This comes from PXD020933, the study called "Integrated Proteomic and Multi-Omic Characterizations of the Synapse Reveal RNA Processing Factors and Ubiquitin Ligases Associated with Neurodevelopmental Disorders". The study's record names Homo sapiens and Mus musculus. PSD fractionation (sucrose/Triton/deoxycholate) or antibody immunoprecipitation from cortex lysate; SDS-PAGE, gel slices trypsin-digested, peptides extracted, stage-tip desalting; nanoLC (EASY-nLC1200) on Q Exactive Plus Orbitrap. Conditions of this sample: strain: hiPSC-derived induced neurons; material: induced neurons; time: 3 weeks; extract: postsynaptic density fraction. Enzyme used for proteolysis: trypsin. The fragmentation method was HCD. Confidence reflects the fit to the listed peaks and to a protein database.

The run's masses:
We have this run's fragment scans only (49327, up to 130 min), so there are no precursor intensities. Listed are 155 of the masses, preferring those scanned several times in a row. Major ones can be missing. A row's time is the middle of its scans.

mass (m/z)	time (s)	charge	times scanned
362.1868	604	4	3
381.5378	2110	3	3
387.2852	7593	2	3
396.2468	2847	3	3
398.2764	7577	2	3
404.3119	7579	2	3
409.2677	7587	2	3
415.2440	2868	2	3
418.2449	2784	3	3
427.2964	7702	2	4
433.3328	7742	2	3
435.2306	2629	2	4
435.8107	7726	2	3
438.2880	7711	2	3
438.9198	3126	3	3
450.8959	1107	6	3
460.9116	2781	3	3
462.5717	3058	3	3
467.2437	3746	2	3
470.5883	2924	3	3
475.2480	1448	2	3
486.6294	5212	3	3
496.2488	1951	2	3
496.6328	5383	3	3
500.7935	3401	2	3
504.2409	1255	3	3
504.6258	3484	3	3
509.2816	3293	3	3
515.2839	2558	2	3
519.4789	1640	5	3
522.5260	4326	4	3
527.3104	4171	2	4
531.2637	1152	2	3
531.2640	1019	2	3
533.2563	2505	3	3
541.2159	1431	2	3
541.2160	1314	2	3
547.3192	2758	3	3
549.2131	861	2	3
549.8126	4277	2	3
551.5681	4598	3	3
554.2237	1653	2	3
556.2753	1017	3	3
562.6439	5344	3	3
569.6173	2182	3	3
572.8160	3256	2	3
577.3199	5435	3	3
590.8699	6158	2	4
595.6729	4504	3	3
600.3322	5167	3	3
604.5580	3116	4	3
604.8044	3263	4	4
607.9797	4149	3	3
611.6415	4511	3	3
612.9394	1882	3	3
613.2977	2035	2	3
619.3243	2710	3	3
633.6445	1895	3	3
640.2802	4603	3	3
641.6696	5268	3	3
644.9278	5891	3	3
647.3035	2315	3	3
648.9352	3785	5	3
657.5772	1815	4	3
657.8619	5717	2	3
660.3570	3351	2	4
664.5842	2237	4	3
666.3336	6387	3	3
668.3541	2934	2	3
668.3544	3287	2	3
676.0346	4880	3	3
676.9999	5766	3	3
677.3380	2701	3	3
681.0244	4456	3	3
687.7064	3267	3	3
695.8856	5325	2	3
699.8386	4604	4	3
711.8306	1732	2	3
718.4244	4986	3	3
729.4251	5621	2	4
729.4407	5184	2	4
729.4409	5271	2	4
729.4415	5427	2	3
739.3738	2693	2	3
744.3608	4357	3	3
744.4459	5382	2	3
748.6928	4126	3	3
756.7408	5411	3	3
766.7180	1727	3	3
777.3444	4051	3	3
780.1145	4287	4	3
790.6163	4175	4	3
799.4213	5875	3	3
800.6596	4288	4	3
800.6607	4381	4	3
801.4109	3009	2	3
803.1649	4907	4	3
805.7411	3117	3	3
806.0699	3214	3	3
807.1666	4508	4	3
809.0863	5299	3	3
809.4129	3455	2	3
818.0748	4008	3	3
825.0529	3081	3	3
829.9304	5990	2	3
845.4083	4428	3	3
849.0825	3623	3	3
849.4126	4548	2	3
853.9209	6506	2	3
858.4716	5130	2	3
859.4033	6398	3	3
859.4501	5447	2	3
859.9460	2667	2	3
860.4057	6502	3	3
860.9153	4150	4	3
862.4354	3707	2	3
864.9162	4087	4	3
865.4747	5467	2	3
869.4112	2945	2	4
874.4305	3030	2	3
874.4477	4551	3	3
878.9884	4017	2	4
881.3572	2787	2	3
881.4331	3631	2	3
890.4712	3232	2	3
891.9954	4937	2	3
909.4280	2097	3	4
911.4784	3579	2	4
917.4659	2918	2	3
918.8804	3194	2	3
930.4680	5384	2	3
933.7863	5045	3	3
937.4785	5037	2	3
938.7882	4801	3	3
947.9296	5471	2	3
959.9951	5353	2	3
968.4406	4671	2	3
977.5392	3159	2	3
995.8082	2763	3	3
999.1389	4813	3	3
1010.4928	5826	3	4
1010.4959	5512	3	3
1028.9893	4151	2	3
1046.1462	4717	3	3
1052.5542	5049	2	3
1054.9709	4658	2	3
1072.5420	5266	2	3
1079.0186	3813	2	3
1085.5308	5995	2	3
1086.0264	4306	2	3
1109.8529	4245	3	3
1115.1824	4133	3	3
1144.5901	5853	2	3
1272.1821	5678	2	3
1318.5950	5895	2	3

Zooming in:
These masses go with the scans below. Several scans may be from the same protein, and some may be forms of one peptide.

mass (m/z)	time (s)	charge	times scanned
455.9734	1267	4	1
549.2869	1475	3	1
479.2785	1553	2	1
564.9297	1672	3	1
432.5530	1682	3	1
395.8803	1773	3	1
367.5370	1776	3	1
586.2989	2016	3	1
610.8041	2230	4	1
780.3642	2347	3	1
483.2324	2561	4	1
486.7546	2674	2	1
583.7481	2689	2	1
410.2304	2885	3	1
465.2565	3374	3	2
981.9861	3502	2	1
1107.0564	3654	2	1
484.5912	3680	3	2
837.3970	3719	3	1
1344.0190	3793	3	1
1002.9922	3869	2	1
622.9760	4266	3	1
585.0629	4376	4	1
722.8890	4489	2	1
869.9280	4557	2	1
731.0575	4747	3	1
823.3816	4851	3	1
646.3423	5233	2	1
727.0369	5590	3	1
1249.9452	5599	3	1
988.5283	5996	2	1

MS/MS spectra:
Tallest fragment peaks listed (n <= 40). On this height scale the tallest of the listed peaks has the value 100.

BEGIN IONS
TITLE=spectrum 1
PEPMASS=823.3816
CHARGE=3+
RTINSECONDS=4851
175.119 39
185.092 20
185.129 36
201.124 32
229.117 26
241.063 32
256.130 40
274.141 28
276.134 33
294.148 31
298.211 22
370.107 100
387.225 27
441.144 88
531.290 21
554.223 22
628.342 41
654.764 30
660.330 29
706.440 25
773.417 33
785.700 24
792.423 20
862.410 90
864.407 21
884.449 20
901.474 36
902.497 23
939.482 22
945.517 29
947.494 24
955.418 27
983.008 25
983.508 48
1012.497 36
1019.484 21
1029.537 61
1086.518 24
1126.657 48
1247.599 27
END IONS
Peak labels: [(175.119, "y1"), (531.290, "y4"), (660.330, "y5"), (773.417, "y6"), (901.474, "y7"), (1029.537, "y8"), (884.449, "y7-NH3"), (654.764, "b11-H2O^2+")]
Peptide: HNHDLS[Formyl]SYQDTIQQLENELR
Confidence: 0.15
Lower-ranked matches: HNHDLSS[Formyl]YQDTIQQLENELR (prob. 0.15); [Formyl]-HNHDLSSYQDTIQQLENELR (prob. 0.05)
These differ only in where the modification sits.
Protein: Neurofilament medium polypeptide (NEFM, P07197), if the peptide is right

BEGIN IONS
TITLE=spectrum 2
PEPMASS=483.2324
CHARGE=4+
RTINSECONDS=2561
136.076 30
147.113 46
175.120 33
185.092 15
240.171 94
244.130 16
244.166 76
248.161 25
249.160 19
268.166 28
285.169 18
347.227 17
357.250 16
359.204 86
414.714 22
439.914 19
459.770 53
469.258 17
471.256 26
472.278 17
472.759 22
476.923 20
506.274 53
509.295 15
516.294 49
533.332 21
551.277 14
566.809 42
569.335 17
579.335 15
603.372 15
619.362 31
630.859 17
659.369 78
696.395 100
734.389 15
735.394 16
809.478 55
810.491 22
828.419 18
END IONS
Peak labels: nothing assigned
Peptide: no reliable match

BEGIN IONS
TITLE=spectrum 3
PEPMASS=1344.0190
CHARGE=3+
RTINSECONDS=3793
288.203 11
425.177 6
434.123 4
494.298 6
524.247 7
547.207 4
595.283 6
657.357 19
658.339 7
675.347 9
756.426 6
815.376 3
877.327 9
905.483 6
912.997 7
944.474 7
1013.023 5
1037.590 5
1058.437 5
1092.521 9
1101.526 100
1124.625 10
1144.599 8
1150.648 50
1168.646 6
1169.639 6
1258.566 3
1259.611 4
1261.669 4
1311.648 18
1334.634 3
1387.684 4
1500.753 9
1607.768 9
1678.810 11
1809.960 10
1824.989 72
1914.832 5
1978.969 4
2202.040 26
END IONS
Peak labels: nothing assigned
Peptide: none found

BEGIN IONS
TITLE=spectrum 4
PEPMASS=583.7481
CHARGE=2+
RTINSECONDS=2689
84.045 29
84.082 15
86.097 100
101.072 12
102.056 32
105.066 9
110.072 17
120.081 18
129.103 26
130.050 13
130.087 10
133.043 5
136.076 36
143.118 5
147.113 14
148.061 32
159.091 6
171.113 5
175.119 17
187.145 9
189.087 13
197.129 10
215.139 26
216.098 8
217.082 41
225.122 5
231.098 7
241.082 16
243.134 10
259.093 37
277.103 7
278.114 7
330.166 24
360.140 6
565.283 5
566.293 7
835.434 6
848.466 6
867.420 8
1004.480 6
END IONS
Peak labels: [(148.061, "y1"), (277.103, "y2"), (217.082, "b2"), (330.166, "b3"), (130.050, "y1-H2O"), (259.093, "y2-H2O"), (189.087, "a2"), (360.140, "TEE internal"), (84.045, "imm E-H2O"), (86.097, "imm L/I"), (102.056, "imm E"), (133.043, "imm C(cam)")]
Peptide: SELLGC[Carbamidomethyl]TEEE
Confidence: 0.90
Protein: EGF-like repeat and discoidin I-like domain-containing protein 3 (EDIL3, O43854)

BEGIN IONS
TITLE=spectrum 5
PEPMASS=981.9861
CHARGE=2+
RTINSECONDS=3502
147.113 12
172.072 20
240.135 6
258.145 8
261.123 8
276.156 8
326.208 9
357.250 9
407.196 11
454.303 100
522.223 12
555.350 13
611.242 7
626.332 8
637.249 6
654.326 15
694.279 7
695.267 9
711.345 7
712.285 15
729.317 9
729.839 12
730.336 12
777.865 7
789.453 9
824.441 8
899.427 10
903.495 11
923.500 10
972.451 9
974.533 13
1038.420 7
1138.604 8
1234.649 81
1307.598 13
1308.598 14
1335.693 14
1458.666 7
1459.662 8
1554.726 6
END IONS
Peak labels: [(147.113, "y1"), (357.250, "y3"), (454.303, "y4"), (555.350, "y5"), (789.453, "y7"), (903.495, "y8"), (974.533, "y9"), (1234.649, "y11"), (1335.693, "y12"), (172.072, "b2"), (729.317, "b7"), (611.242, "b6-NH3"), (712.285, "b7-NH3"), (261.123, "PY internal")]
Peptide: GNIDNNTPYANSFTPPIK
Confidence: 0.99
Protein: EGF-like repeat and discoidin I-like domain-containing protein 3 (EDIL3, O43854)

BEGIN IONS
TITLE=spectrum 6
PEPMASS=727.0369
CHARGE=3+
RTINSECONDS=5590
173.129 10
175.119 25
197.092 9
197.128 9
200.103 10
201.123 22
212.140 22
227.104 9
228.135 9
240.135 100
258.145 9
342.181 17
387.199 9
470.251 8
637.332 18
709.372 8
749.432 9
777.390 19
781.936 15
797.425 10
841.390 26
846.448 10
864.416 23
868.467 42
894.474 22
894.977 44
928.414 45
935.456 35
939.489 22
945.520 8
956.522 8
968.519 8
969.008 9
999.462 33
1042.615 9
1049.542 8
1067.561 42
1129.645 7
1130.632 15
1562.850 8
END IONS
Peak labels: [(175.119, "y1"), (637.332, "y5"), (841.390, "y7"), (928.414, "y8"), (999.462, "y9"), (864.416, "y16^2+"), (797.425, "b7"), (868.467, "b8"), (939.489, "b9"), (1067.561, "b10"), (777.390, "y7-CH4SO"), (935.456, "y9-CH4SO"), (1049.542, "b10-H2O")]
Peptide: LPQLVDMAAQIASGM[Oxidation]AYVER
Confidence: 0.99
Protein: Proto-oncogene tyrosine-protein kinase Src (SRC, P12931)

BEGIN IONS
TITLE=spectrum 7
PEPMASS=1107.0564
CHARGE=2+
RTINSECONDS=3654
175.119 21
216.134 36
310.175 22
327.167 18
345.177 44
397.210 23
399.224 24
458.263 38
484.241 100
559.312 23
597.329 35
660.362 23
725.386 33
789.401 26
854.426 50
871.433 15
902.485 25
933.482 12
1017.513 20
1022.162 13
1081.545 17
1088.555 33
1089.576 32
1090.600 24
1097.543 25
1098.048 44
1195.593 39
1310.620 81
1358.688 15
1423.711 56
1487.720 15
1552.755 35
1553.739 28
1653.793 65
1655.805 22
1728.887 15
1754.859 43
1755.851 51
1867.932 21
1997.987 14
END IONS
Peak labels: nothing assigned
Peptide: no confident match

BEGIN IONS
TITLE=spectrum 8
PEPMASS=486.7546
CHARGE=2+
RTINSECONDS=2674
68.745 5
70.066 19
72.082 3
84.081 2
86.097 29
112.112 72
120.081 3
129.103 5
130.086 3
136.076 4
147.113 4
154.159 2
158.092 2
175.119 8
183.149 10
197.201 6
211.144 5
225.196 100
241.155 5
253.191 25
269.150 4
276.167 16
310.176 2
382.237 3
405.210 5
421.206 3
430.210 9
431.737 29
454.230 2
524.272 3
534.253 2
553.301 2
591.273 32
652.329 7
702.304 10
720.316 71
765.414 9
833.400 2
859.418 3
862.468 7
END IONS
Peak labels: [(175.119, "y1"), (276.167, "y2"), (405.210, "y3"), (534.253, "y4"), (591.273, "y5"), (720.316, "y6"), (833.400, "y7"), (253.191, "b2"), (382.237, "b3"), (158.092, "y1-NH3"), (702.304, "y6-H2O"), (112.112, "a1"), (225.196, "a2"), (86.097, "imm L/I")]
Peptide: [Delta:H(2)C(2)]-LLEGEETR
Confidence: 0.75
Protein: Neurofilament medium polypeptide (NEFM, P07197) (or a close relative), if the peptide is right

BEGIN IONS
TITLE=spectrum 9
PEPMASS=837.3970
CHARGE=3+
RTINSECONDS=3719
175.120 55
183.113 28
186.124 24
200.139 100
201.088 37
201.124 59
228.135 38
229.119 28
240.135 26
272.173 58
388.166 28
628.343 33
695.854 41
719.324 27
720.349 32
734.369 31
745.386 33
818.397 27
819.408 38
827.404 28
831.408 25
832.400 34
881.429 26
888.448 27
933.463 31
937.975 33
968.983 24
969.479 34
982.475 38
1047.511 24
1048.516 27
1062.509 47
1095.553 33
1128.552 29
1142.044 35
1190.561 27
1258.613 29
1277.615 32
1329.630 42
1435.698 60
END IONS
Peak labels: [(719.324, "y6"), (832.400, "y7"), (933.463, "y8"), (1062.509, "y9"), (1435.698, "y12"), (968.983, "y17^2+"), (1142.044, "y19^2+"), (228.135, "b2"), (388.166, "b3"), (881.429, "y15-NH3^2+"), (200.139, "a2"), (831.408, "parent-H2O^3+"), (969.479, "y17^2+ isotope")]
Peptide: NIC[Carbamidomethyl]WGTQSKPLYETIEDNDVK
Confidence: 0.90
Protein: Large ribosomal subunit protein mL65 (MRPS30, Q9NP92)

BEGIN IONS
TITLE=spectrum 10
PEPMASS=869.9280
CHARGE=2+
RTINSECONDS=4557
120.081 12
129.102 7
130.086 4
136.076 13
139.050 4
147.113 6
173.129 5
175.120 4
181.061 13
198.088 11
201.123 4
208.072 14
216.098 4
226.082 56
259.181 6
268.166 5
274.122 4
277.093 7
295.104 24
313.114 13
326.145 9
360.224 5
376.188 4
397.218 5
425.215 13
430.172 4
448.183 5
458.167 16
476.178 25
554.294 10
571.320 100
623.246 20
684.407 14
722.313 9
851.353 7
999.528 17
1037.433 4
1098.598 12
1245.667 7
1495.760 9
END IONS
Peak labels: [(175.120, "y1"), (259.181, "a2"), (120.081, "imm F")]
Peptide: [Delta:H(2)C(2)]-LFGGFNSSDTVTSPQR
Confidence: 0.40
Lower-ranked matches: C[Carbamidomethyl]TRGYKLSPGGAC[Carbamidomethyl]VGR (prob. 0.05)
Another sequence also explains some of the peaks.
Protein: Proto-oncogene tyrosine-protein kinase Src (SRC, P12931), if the peptide is right

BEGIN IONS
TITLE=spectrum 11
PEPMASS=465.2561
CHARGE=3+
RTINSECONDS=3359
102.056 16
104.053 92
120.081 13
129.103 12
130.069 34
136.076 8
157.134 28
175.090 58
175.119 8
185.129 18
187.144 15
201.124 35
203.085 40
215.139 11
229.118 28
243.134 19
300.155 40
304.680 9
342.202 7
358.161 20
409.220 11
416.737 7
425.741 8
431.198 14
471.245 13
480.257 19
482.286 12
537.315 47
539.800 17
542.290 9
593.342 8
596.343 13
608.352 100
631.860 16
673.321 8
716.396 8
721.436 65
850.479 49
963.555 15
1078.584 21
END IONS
Peak labels: [(537.315, "y4"), (608.352, "y5"), (304.680, "y5^2+"), (721.436, "y6"), (850.479, "y7"), (425.741, "y7^2+"), (963.555, "y8"), (482.286, "y8^2+"), (1078.584, "y9"), (539.800, "y9^2+"), (596.343, "y10^2+"), (631.860, "y11^2+"), (203.085, "b2"), (431.198, "b4"), (673.321, "b6"), (129.103, "y1-H2O"), (416.737, "y7-H2O^2+"), (175.090, "a2"), (157.134, "AL-CO internal"), (185.129, "AL internal"), (201.124, "LD-CO internal"), (215.139, "IE-CO internal"), (229.118, "LD internal"), (243.134, "IE internal"), (300.155, "ALD internal"), (342.202, "LDI internal"), (358.161, "DIE internal"), (471.245, "LDIE internal"), (102.056, "imm E"), (104.053, "imm M"), (136.076, "imm Y")]
Peptide: MALDIEIAAYRK
Confidence: 0.99
Protein: Neurofilament medium polypeptide (NEFM, P07197) (or a close relative)

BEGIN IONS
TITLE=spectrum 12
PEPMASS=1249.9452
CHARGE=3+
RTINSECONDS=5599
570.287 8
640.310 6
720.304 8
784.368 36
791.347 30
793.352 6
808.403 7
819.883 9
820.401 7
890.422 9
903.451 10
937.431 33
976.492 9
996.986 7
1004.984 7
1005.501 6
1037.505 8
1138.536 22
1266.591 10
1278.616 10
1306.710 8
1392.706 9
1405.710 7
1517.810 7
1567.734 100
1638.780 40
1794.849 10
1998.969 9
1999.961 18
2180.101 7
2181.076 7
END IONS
Peak labels: [(720.304, "y5"), (791.347, "y6"), (890.422, "y7"), (1138.536, "y9"), (1266.591, "y10"), (1567.734, "y13"), (784.368, "y13^2+"), (1638.780, "y14"), (819.883, "y14^2+"), (1794.849, "y16"), (1998.969, "y18"), (808.403, "b7"), (937.431, "b8"), (1278.616, "b11"), (976.492, "b17^2+"), (1004.984, "b18^2+"), (1999.961, "y18 isotope")]
Peptide: VQIHSQDEPPFIDQLGFGVAPGFQTFVAC[Carbamidomethyl]QEQR selected as M+2
Confidence: 0.85
Protein: Acid-sensing ion channel 1 (ASIC1, P78348)

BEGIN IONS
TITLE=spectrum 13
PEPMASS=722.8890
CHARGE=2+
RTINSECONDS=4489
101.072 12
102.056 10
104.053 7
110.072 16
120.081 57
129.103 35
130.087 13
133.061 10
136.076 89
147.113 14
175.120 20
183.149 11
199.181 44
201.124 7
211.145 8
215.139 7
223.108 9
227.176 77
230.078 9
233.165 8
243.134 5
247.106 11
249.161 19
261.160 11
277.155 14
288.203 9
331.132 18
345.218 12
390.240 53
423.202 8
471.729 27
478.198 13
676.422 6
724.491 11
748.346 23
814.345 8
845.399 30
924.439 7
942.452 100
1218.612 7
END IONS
Peak labels: [(147.113, "y1"), (748.346, "y6"), (845.399, "y7"), (423.202, "y7^2+"), (942.452, "y8"), (471.729, "y8^2+"), (227.176, "b2"), (390.240, "b3"), (129.103, "y1-H2O"), (130.087, "y1-NH3"), (924.439, "y8-H2O"), (199.181, "a2"), (183.149, "LP-CO internal"), (211.145, "LP internal"), (249.161, "IY-CO internal"), (277.155, "IY internal"), (136.076, "imm Y")]
Peptide: LIYLPPPWGTC[Carbamidomethyl]K
Confidence: 0.99
Protein: Acid-sensing ion channel 1 (ASIC1, P78348)

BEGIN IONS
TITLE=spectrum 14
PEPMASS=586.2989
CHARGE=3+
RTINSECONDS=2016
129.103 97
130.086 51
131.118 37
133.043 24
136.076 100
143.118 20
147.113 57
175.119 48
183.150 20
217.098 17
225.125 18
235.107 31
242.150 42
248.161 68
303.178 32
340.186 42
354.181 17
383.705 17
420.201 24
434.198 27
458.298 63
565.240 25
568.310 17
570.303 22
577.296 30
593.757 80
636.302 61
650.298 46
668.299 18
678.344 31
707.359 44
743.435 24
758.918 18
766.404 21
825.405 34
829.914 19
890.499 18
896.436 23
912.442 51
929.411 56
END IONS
Peak labels: [(147.113, "y1"), (248.161, "y2"), (458.298, "y4"), (743.435, "y7"), (890.499, "y8"), (570.303, "b5"), (707.359, "b6"), (354.181, "b6^2+"), (434.198, "b7^2+"), (593.757, "b10^2+"), (650.298, "b11^2+"), (129.103, "y1-H2O"), (130.086, "y1-NH3"), (143.118, "a2"), (133.043, "imm C(cam)")]
Peptide: VANREHC[Carbamidomethyl]FDGIPITK
Confidence: 0.99
Protein: Coronin-2B (CORO2B, Q9UQ03)

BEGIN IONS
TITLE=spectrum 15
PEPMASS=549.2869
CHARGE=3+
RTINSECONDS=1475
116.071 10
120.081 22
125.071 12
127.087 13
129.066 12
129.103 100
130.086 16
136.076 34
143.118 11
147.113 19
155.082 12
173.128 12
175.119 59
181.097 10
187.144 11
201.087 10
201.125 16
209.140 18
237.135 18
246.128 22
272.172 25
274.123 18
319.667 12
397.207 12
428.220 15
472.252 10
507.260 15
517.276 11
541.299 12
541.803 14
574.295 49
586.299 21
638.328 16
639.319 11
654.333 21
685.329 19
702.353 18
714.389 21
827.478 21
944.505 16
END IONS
Peak labels: [(147.113, "y1"), (507.260, "y4"), (654.333, "y5"), (237.135, "b2"), (638.328, "b6"), (319.667, "b6^2+"), (129.103, "y1-H2O"), (130.086, "y1-NH3"), (209.140, "a2"), (120.081, "imm F")]
Peptide: HVGKTDPGTVFVM[Oxidation]NK
Confidence: 0.90
Protein: Large ribosomal subunit protein mL39 (MRPL39, Q9NYK5)

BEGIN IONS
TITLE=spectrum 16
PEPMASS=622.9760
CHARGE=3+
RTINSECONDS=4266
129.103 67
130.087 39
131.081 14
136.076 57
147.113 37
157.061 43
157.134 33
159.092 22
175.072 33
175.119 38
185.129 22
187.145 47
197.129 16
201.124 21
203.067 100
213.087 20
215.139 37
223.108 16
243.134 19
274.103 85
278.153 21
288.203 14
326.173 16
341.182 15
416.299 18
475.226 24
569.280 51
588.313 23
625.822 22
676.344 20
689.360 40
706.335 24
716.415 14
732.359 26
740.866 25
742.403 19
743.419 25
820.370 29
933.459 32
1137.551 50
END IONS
Peak labels: [(147.113, "y1"), (278.153, "y2"), (569.280, "y4"), (706.335, "y5"), (820.370, "y6"), (933.459, "y7"), (1137.551, "y9"), (625.822, "y10^2+"), (676.344, "y11^2+"), (740.866, "y12^2+"), (203.067, "b2"), (274.103, "b3"), (129.103, "y1-H2O"), (130.087, "y1-NH3"), (732.359, "y12-NH3^2+"), (175.072, "a2"), (157.134, "AL-CO internal"), (185.129, "AL internal"), (187.145, "TL-CO internal"), (197.129, "TL-H2O internal"), (215.139, "TL internal"), (243.134, "LE internal"), (136.076, "imm Y")]
Peptide: SDALETLGFLNHYQMK
Confidence: 0.99
Protein: Heterogeneous nuclear ribonucleoprotein L (HNRNPL, P14866)

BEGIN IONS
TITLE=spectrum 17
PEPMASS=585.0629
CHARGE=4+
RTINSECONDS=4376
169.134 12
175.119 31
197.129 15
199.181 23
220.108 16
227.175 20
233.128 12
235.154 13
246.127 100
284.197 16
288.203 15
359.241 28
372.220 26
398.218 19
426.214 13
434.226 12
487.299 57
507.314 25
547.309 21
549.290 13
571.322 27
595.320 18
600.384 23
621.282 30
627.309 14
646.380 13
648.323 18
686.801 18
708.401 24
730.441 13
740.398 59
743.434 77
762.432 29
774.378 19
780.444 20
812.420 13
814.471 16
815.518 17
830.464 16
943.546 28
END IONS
Peak labels: [(175.119, "y1"), (288.203, "y2"), (359.241, "y3"), (487.299, "y4"), (600.384, "y5"), (426.214, "b3"), (648.323, "b10^2+"), (235.154, "a2"), (398.218, "a3")]
Peptide: [Delta:H(2)C(2)]-VHYLEQQNKEIEAEIQALR
Confidence: 0.40
Protein: Neurofilament medium polypeptide (NEFM, P07197), if the peptide is right

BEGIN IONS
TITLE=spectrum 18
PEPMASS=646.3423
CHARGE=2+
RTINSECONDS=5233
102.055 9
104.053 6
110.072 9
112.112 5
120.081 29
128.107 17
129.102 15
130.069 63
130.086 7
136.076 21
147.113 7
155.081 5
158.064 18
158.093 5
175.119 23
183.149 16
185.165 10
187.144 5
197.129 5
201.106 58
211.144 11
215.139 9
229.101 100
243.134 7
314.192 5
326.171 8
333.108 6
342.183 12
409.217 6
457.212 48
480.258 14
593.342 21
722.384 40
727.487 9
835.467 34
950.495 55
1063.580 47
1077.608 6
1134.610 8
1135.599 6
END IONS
Peak labels: [(175.119, "y1"), (409.217, "y3"), (480.258, "y4"), (593.342, "y5"), (722.384, "y6"), (835.467, "y7"), (950.495, "y8"), (1063.580, "y9"), (1134.610, "y10"), (158.064, "b1"), (229.101, "b2"), (342.183, "b3"), (457.212, "b4"), (158.093, "y1-NH3"), (130.069, "a1"), (201.106, "a2"), (314.192, "a3"), (215.139, "IE-CO internal"), (243.134, "IE internal"), (102.055, "imm E"), (104.053, "imm M"), (136.076, "imm Y")]
Peptide: [Delta:H(2)C(2)]-MALDIEIAAYR
Confidence: 0.90
Protein: Neurofilament medium polypeptide (NEFM, P07197) (or a close relative)

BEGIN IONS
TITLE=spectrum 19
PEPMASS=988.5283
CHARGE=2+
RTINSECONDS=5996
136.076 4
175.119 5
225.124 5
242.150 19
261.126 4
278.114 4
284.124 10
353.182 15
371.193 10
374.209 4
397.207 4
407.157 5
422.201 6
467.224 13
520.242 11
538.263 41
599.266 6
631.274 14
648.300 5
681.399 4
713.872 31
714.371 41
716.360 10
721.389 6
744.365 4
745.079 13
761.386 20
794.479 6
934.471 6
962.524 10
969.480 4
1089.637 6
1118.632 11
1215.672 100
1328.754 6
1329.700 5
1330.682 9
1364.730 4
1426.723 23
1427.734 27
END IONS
Peak labels: [(422.201, "y3"), (721.389, "y6"), (962.524, "y8"), (1118.632, "y10"), (1215.672, "y11"), (1328.754, "y12"), (242.150, "b2"), (371.193, "b3"), (648.300, "b5"), (761.386, "b6"), (225.124, "b2-NH3"), (353.182, "b3-H2O"), (631.274, "b5-NH3"), (744.365, "b6-NH3"), (278.114, "YN internal"), (407.157, "EYN internal"), (520.242, "EYNI internal"), (136.076, "imm Y")]
Peptide: LQEYNIPGVIQSVIGW[Dioxidation]K
Confidence: 0.85
Protein: Phosphatidate cytidylyltransferase 2 (CDS2, O95674)

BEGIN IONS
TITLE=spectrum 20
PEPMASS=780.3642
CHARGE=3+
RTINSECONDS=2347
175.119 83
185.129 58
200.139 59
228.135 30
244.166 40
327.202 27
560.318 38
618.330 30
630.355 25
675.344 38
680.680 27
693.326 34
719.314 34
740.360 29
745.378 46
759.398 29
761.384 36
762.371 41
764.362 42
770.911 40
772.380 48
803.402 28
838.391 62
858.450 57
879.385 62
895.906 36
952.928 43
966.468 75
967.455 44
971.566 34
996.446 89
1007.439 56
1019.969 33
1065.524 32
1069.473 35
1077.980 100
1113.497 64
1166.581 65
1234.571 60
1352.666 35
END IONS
Peak labels: [(175.119, "y1"), (560.318, "y4"), (675.344, "y5"), (803.402, "y6"), (966.468, "y7"), (1065.524, "y8"), (1166.581, "y9"), (1352.666, "y10"), (838.391, "y13^2+"), (895.906, "y14^2+"), (952.928, "y15^2+"), (996.446, "y16^2+"), (1077.980, "y17^2+"), (1113.497, "y18^2+"), (185.129, "b2"), (1069.473, "y17-NH3^2+")]
Peptide: LAYSNDGEHWTVYQDEKQR
Confidence: 0.99
Protein: EGF-like repeat and discoidin I-like domain-containing protein 3 (EDIL3, O43854)

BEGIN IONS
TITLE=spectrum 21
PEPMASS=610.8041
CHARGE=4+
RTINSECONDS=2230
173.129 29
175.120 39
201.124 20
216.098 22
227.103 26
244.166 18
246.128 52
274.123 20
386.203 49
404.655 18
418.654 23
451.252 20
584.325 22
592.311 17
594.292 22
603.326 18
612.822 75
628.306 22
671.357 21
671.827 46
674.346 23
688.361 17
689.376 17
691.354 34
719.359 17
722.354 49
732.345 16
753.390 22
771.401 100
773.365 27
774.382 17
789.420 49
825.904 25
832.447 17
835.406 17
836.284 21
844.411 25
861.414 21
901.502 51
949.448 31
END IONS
Peak labels: [(244.166, "y2"), (674.346, "y6"), (771.401, "y7"), (386.203, "y7^2+"), (773.365, "b7"), (722.354, "b14^2+"), (835.406, "b16^2+"), (753.390, "y7-H2O"), (825.904, "y16-NH3^2+")]
Peptide: TGENKGWSGPKPGFPEPTNNTPK
Confidence: 0.60
Protein: Double-stranded RNA-binding protein Staufen homolog 2 (STAU2, Q9NUL3), if the peptide is right

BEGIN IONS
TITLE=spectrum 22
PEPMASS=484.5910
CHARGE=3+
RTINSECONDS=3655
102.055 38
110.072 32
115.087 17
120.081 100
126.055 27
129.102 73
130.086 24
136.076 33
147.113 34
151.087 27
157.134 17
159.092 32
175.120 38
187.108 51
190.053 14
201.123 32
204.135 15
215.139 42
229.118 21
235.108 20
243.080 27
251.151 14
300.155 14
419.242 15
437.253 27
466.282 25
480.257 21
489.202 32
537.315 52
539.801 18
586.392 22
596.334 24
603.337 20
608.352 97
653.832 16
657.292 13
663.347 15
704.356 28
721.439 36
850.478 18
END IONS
Compared with scan 11, this peptide measures about 58.00 Da heavier. Recurring here: scan 11's y4, y5, y6, y7, y9^2+ and y10^2+. Moved by the same mass: scan 11's b4 to 489.202.
Peak labels: [(147.113, "y1"), (466.282, "y3"), (537.315, "y4"), (608.352, "y5"), (721.439, "y6"), (850.478, "y7"), (539.801, "y9^2+"), (596.334, "y10^2+"), (190.053, "b1"), (489.202, "b4"), (129.102, "y1-H2O"), (130.086, "y1-NH3"), (243.080, "b2-H2O"), (300.155, "ALD internal"), (102.055, "imm E"), (136.076, "imm Y")]
Peptide: [Acetyl]-M[Oxidation]ALDIEIAAYRK
Confidence: 0.90
Protein: Neurofilament medium polypeptide (NEFM, P07197) (or a close relative)

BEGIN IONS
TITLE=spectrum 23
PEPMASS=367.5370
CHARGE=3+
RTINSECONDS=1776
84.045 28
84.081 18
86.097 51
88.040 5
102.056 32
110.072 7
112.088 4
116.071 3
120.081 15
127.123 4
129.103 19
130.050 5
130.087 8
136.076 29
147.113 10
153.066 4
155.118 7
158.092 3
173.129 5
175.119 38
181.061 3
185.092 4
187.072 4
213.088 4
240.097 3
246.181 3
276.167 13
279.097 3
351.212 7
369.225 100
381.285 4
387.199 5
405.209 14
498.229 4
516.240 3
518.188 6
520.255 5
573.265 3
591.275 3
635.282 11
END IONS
Peak labels: [(175.119, "y1"), (276.167, "y2"), (405.209, "y3"), (591.275, "y5"), (155.118, "b1"), (381.285, "b3"), (158.092, "y1-NH3"), (387.199, "y3-H2O"), (516.240, "y4-H2O"), (573.265, "y5-H2O"), (127.123, "a1"), (84.045, "imm E-H2O"), (84.081, "imm K-NH3"), (86.097, "imm L/I"), (102.056, "imm E"), (112.088, "imm R-NH3")]
Peptide: [Delta:H(2)C(2)]-KLLEGEETR
Confidence: 0.75
Protein: Neurofilament medium polypeptide (NEFM, P07197) (or a close relative), if the peptide is right

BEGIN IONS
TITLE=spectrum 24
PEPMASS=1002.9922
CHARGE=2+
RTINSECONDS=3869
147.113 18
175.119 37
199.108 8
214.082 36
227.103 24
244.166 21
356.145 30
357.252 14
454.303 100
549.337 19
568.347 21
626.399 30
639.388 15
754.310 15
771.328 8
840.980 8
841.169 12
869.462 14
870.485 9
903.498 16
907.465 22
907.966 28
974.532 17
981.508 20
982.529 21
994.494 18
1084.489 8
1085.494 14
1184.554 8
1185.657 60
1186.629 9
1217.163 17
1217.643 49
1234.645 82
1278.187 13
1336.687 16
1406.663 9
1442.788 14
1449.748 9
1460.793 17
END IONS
Peak labels: [(147.113, "y1"), (357.252, "y3"), (454.303, "y4"), (903.498, "y8"), (974.532, "y9"), (1234.645, "y11"), (1449.748, "y13"), (214.082, "b2"), (771.328, "b7"), (199.108, "TP internal")]
Peptide: [Acetyl]-GNIDNNTPYANSFTPPIK
Confidence: 0.35
Protein: EGF-like repeat and discoidin I-like domain-containing protein 3 (EDIL3, O43854), if the peptide is right

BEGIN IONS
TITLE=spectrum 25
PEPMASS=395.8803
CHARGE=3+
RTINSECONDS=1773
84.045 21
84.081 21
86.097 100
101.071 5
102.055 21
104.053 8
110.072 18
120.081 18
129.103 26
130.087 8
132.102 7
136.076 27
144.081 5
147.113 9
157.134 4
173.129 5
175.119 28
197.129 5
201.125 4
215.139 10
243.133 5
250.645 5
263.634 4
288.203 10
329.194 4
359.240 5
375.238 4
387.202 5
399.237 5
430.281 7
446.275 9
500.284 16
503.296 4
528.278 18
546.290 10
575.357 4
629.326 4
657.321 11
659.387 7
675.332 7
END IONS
Peak labels: [(175.119, "y1"), (288.203, "y2"), (359.240, "y3"), (430.281, "y4"), (263.634, "b4^2+"), (84.045, "imm E-H2O"), (86.097, "imm L/I"), (102.055, "imm E")]
Peptide: [Delta:H(2)C(2)]-LRDDTEAAIR
Confidence: 0.65
Protein: Neurofilament medium polypeptide (NEFM, P07197), if the peptide is right

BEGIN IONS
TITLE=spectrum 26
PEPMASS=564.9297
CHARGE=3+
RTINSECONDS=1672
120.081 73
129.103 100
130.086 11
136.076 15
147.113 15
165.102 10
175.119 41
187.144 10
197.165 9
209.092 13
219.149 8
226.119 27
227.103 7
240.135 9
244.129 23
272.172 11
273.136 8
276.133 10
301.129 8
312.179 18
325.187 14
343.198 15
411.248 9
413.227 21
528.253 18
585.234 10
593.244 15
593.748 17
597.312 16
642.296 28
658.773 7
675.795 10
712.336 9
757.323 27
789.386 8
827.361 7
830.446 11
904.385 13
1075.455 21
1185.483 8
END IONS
Peak labels: [(175.119, "y1"), (312.179, "y2"), (413.227, "y3"), (528.253, "y4"), (642.296, "y5"), (757.323, "y6"), (904.385, "y7"), (1075.455, "y9"), (675.795, "y11^2+"), (244.129, "b2"), (343.198, "b3"), (789.386, "b7"), (593.748, "y10-NH3^2+"), (226.119, "b2-H2O"), (227.103, "b2-NH3"), (325.187, "b3-H2O"), (276.133, "FQ internal"), (120.081, "imm F")]
Peptide: DKVFQGNFDNDTHR
Confidence: 0.99
Protein: EGF-like repeat and discoidin I-like domain-containing protein 3 (EDIL3, O43854)

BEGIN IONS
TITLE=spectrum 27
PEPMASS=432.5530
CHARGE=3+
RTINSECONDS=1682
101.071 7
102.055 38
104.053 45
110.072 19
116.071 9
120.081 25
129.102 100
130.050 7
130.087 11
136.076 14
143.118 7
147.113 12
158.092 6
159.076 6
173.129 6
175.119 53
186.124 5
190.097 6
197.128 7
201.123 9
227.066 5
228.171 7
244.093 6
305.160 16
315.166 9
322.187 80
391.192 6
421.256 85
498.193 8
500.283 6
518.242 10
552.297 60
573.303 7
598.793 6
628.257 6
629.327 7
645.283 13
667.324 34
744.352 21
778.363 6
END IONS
Peak labels: [(175.119, "y1"), (322.187, "y2"), (421.256, "y3"), (552.297, "y4"), (667.324, "y5"), (598.793, "y10^2+"), (228.171, "b2"), (500.283, "b5"), (629.327, "b6"), (315.166, "b6^2+"), (744.352, "b7"), (158.092, "y1-NH3"), (305.160, "y2-NH3"), (778.363, "y6-H2O"), (159.076, "GT internal"), (186.124, "KG internal"), (244.093, "NE internal"), (102.055, "imm E"), (104.053, "imm M"), (120.081, "imm F")]
Peptide: VKGTNEDMVFR
Confidence: 0.99
Protein: EGF-like repeat and discoidin I-like domain-containing protein 3 (EDIL3, O43854)

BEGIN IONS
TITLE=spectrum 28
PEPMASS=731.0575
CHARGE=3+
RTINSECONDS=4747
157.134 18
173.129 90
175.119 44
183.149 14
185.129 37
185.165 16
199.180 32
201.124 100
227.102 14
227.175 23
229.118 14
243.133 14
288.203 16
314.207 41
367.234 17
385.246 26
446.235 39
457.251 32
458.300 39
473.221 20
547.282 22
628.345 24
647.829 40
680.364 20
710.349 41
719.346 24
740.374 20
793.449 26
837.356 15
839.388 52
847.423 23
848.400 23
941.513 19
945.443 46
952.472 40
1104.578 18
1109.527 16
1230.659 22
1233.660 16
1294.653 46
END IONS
Peak labels: [(458.300, "y4"), (1294.653, "y10"), (647.829, "y10^2+"), (740.374, "y12^2+"), (847.423, "y14^2+"), (201.124, "b2"), (314.207, "b3"), (385.246, "b4"), (1230.659, "y10-CH4SO"), (367.234, "b4-H2O"), (173.129, "a2")]
Peptide: SILALVDGQPWDM[Oxidation]YKPLTK
Confidence: 0.90
Protein: Large ribosomal subunit protein mL39 (MRPL39, Q9NYK5)
Likely interfering peptide: TPPEAIALC[Carbamidomethyl]SSLLEYTPSSR, 3+, precursor 731.37. Ions: y1 175.119, y4 446.235, y5 547.282, b7 680.364, y6 710.349, b8 793.449, y7 839.388, y8 952.472

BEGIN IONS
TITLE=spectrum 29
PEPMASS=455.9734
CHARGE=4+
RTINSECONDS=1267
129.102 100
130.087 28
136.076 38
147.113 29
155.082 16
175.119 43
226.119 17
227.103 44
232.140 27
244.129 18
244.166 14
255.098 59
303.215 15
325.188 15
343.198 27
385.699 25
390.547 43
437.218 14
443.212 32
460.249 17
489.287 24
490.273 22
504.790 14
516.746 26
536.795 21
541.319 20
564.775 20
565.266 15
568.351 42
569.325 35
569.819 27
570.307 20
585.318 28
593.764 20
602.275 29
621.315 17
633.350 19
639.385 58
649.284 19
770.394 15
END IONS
Compared with scan 26, this peptide measures about 128.10 Da heavier. The peaks in common include scan 26's b2 and b3. Moved by the same mass: that scan's y1 to 303.215 (y2 here), y3 to 541.319 (y4 here), y5 to 770.394 (y6 here).
Peak labels: [(147.113, "y1"), (303.215, "y2"), (541.319, "y4"), (770.394, "y6"), (385.699, "y6^2+"), (443.212, "y7^2+"), (516.746, "y8^2+"), (602.275, "y10^2+"), (244.129, "b2"), (343.198, "b3"), (490.273, "b4"), (129.102, "y1-H2O"), (130.087, "y1-NH3"), (593.764, "y10-NH3^2+"), (226.119, "b2-H2O"), (227.103, "b2-NH3"), (325.188, "b3-H2O")]
Peptide: DKVFQGNFDNDTHRK
Confidence: 0.99
Protein: EGF-like repeat and discoidin I-like domain-containing protein 3 (EDIL3, O43854)

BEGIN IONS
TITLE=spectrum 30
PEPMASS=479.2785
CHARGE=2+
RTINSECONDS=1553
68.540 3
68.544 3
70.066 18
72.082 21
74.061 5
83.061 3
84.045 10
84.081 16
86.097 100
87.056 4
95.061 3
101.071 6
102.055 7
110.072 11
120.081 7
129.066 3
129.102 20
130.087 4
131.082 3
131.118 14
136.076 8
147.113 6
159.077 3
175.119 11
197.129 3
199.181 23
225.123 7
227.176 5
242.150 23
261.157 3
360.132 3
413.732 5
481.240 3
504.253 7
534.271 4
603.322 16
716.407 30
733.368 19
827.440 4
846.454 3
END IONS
Peak labels: [(175.119, "y1"), (504.253, "y4"), (603.322, "y5"), (716.407, "y6"), (242.150, "b2"), (827.440, "y7-NH3"), (413.732, "y7-H2O^2+"), (225.123, "b2-NH3"), (72.082, "imm V"), (74.061, "imm T"), (84.045, "imm Q-NH3"), (86.097, "imm L/I"), (87.056, "imm N"), (101.071, "imm Q")]
Peptide: LQIVNNTR
Confidence: 0.99
Protein: a variant or close relative of Proto-oncogene tyrosine-protein kinase Src (SRC, P12931)

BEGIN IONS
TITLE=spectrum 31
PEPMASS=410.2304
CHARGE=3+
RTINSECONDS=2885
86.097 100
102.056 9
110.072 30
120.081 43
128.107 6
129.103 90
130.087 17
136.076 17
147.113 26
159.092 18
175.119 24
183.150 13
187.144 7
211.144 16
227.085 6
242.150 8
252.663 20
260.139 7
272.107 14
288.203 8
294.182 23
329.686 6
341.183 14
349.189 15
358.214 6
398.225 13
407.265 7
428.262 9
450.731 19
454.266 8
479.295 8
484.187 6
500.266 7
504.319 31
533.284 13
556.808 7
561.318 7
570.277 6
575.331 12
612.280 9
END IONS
Peak labels: [(147.113, "y1"), (294.182, "y2"), (407.265, "y3"), (504.319, "y4"), (252.663, "y4^2+"), (479.295, "y8^2+"), (272.107, "b2"), (484.187, "b4"), (612.280, "b5"), (129.103, "y1-H2O"), (130.087, "y1-NH3"), (183.150, "LP-CO internal"), (211.144, "LP internal"), (341.183, "KPD internal"), (358.214, "PLF internal"), (454.266, "PDKL internal"), (86.097, "imm L/I"), (120.081, "imm F")]
Peptide: C[Pyro-carbamidomethyl]KPDKLPLFK
Confidence: 0.75
Protein: Large ribosomal subunit protein mL65 (MRPS30, Q9NP92), if the peptide is right

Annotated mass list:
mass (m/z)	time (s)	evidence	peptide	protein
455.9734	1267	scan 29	DKVFQGNFDNDTHRK	EDIL3
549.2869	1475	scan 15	HVGKTDPGTVFVM[Oxidation]NK	MRPL39
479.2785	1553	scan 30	LQIVNNTR	a variant or close relative of SRC
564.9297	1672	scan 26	DKVFQGNFDNDTHR	EDIL3
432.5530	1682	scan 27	VKGTNEDMVFR	EDIL3
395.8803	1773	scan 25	[Delta:H(2)C(2)]-LRDDTEAAIR (uncertain)	NEFM, if the peptide is right
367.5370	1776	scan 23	[Delta:H(2)C(2)]-KLLEGEETR (uncertain)	NEFM (or a close relative), if the peptide is right
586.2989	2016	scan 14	VANREHC[Carbamidomethyl]FDGIPITK	CORO2B
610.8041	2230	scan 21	TGENKGWSGPKPGFPEPTNNTPK (uncertain)	STAU2, if the peptide is right
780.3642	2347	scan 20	LAYSNDGEHWTVYQDEKQR	EDIL3
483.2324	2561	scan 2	no label	-
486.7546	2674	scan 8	[Delta:H(2)C(2)]-LLEGEETR (uncertain)	NEFM (or a close relative), if the peptide is right
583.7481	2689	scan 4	SELLGC[Carbamidomethyl]TEEE	EDIL3
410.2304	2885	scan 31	C[Pyro-carbamidomethyl]KPDKLPLFK (uncertain)	MRPS30, if the peptide is right
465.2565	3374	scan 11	MALDIEIAAYRK	NEFM (or a close relative)
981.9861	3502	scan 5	GNIDNNTPYANSFTPPIK	EDIL3
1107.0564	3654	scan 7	no label	-
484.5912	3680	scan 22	[Acetyl]-M[Oxidation]ALDIEIAAYRK	NEFM (or a close relative)
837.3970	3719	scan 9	NIC[Carbamidomethyl]WGTQSKPLYETIEDNDVK	MRPS30
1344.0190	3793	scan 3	no label	-
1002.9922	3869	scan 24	[Acetyl]-GNIDNNTPYANSFTPPIK (only a guess)	EDIL3, if the peptide is right
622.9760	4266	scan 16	SDALETLGFLNHYQMK	HNRNPL
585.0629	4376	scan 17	[Delta:H(2)C(2)]-VHYLEQQNKEIEAEIQALR (only a guess)	NEFM, if the peptide is right
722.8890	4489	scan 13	LIYLPPPWGTC[Carbamidomethyl]K	ASIC1
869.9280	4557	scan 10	[Delta:H(2)C(2)]-LFGGFNSSDTVTSPQR (only a guess)	SRC, if the peptide is right
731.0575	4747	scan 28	SILALVDGQPWDM[Oxidation]YKPLTK	MRPL39
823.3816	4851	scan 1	HNHDLS[Formyl]SYQDTIQQLENELR (only a guess)	NEFM, if the peptide is right
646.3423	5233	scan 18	[Delta:H(2)C(2)]-MALDIEIAAYR	NEFM (or a close relative)
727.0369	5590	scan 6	LPQLVDMAAQIASGM[Oxidation]AYVER	SRC
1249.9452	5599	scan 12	VQIHSQDEPPFIDQLGFGVAPGFQTFVAC[Carbamidomethyl]QEQR selected as M+2	ASIC1
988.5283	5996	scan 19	LQEYNIPGVIQSVIGW[Dioxidation]K	CDS2

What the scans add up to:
- Scans 4, 5, 20, 26, 27 and 29: 6 peptides of EGF-like repeat and discoidin I-like domain-containing protein 3 (EDIL3, O43854). These scans cover residues 262-290, 410-428, 430-444 and 471-480 of its 480 residues. Scan 24 may belong here too.
- Scans 6 and 30: 2 peptides of Proto-oncogene tyrosine-protein kinase Src (SRC, P12931) or of its close relatives. Scan 10 may belong here too.
- Scans 11, 18 and 22: 2 peptides of Neurofilament medium polypeptide (NEFM, P07197). These scans cover residues 392-403 of its 916 residues. Each could also come from a close relative. Scans 1, 8, 17, 23 and 25 may belong here too.
- Scans 12 and 13: 2 peptides of Acid-sensing ion channel 1 (ASIC1, P78348). These scans cover residues 247-291 of its 528 residues.
- Scans 15 and 28: 2 peptides of Large ribosomal subunit protein mL39 (MRPL39, Q9NYK5). These scans cover residues 69-83 and 103-121 of its 338 residues.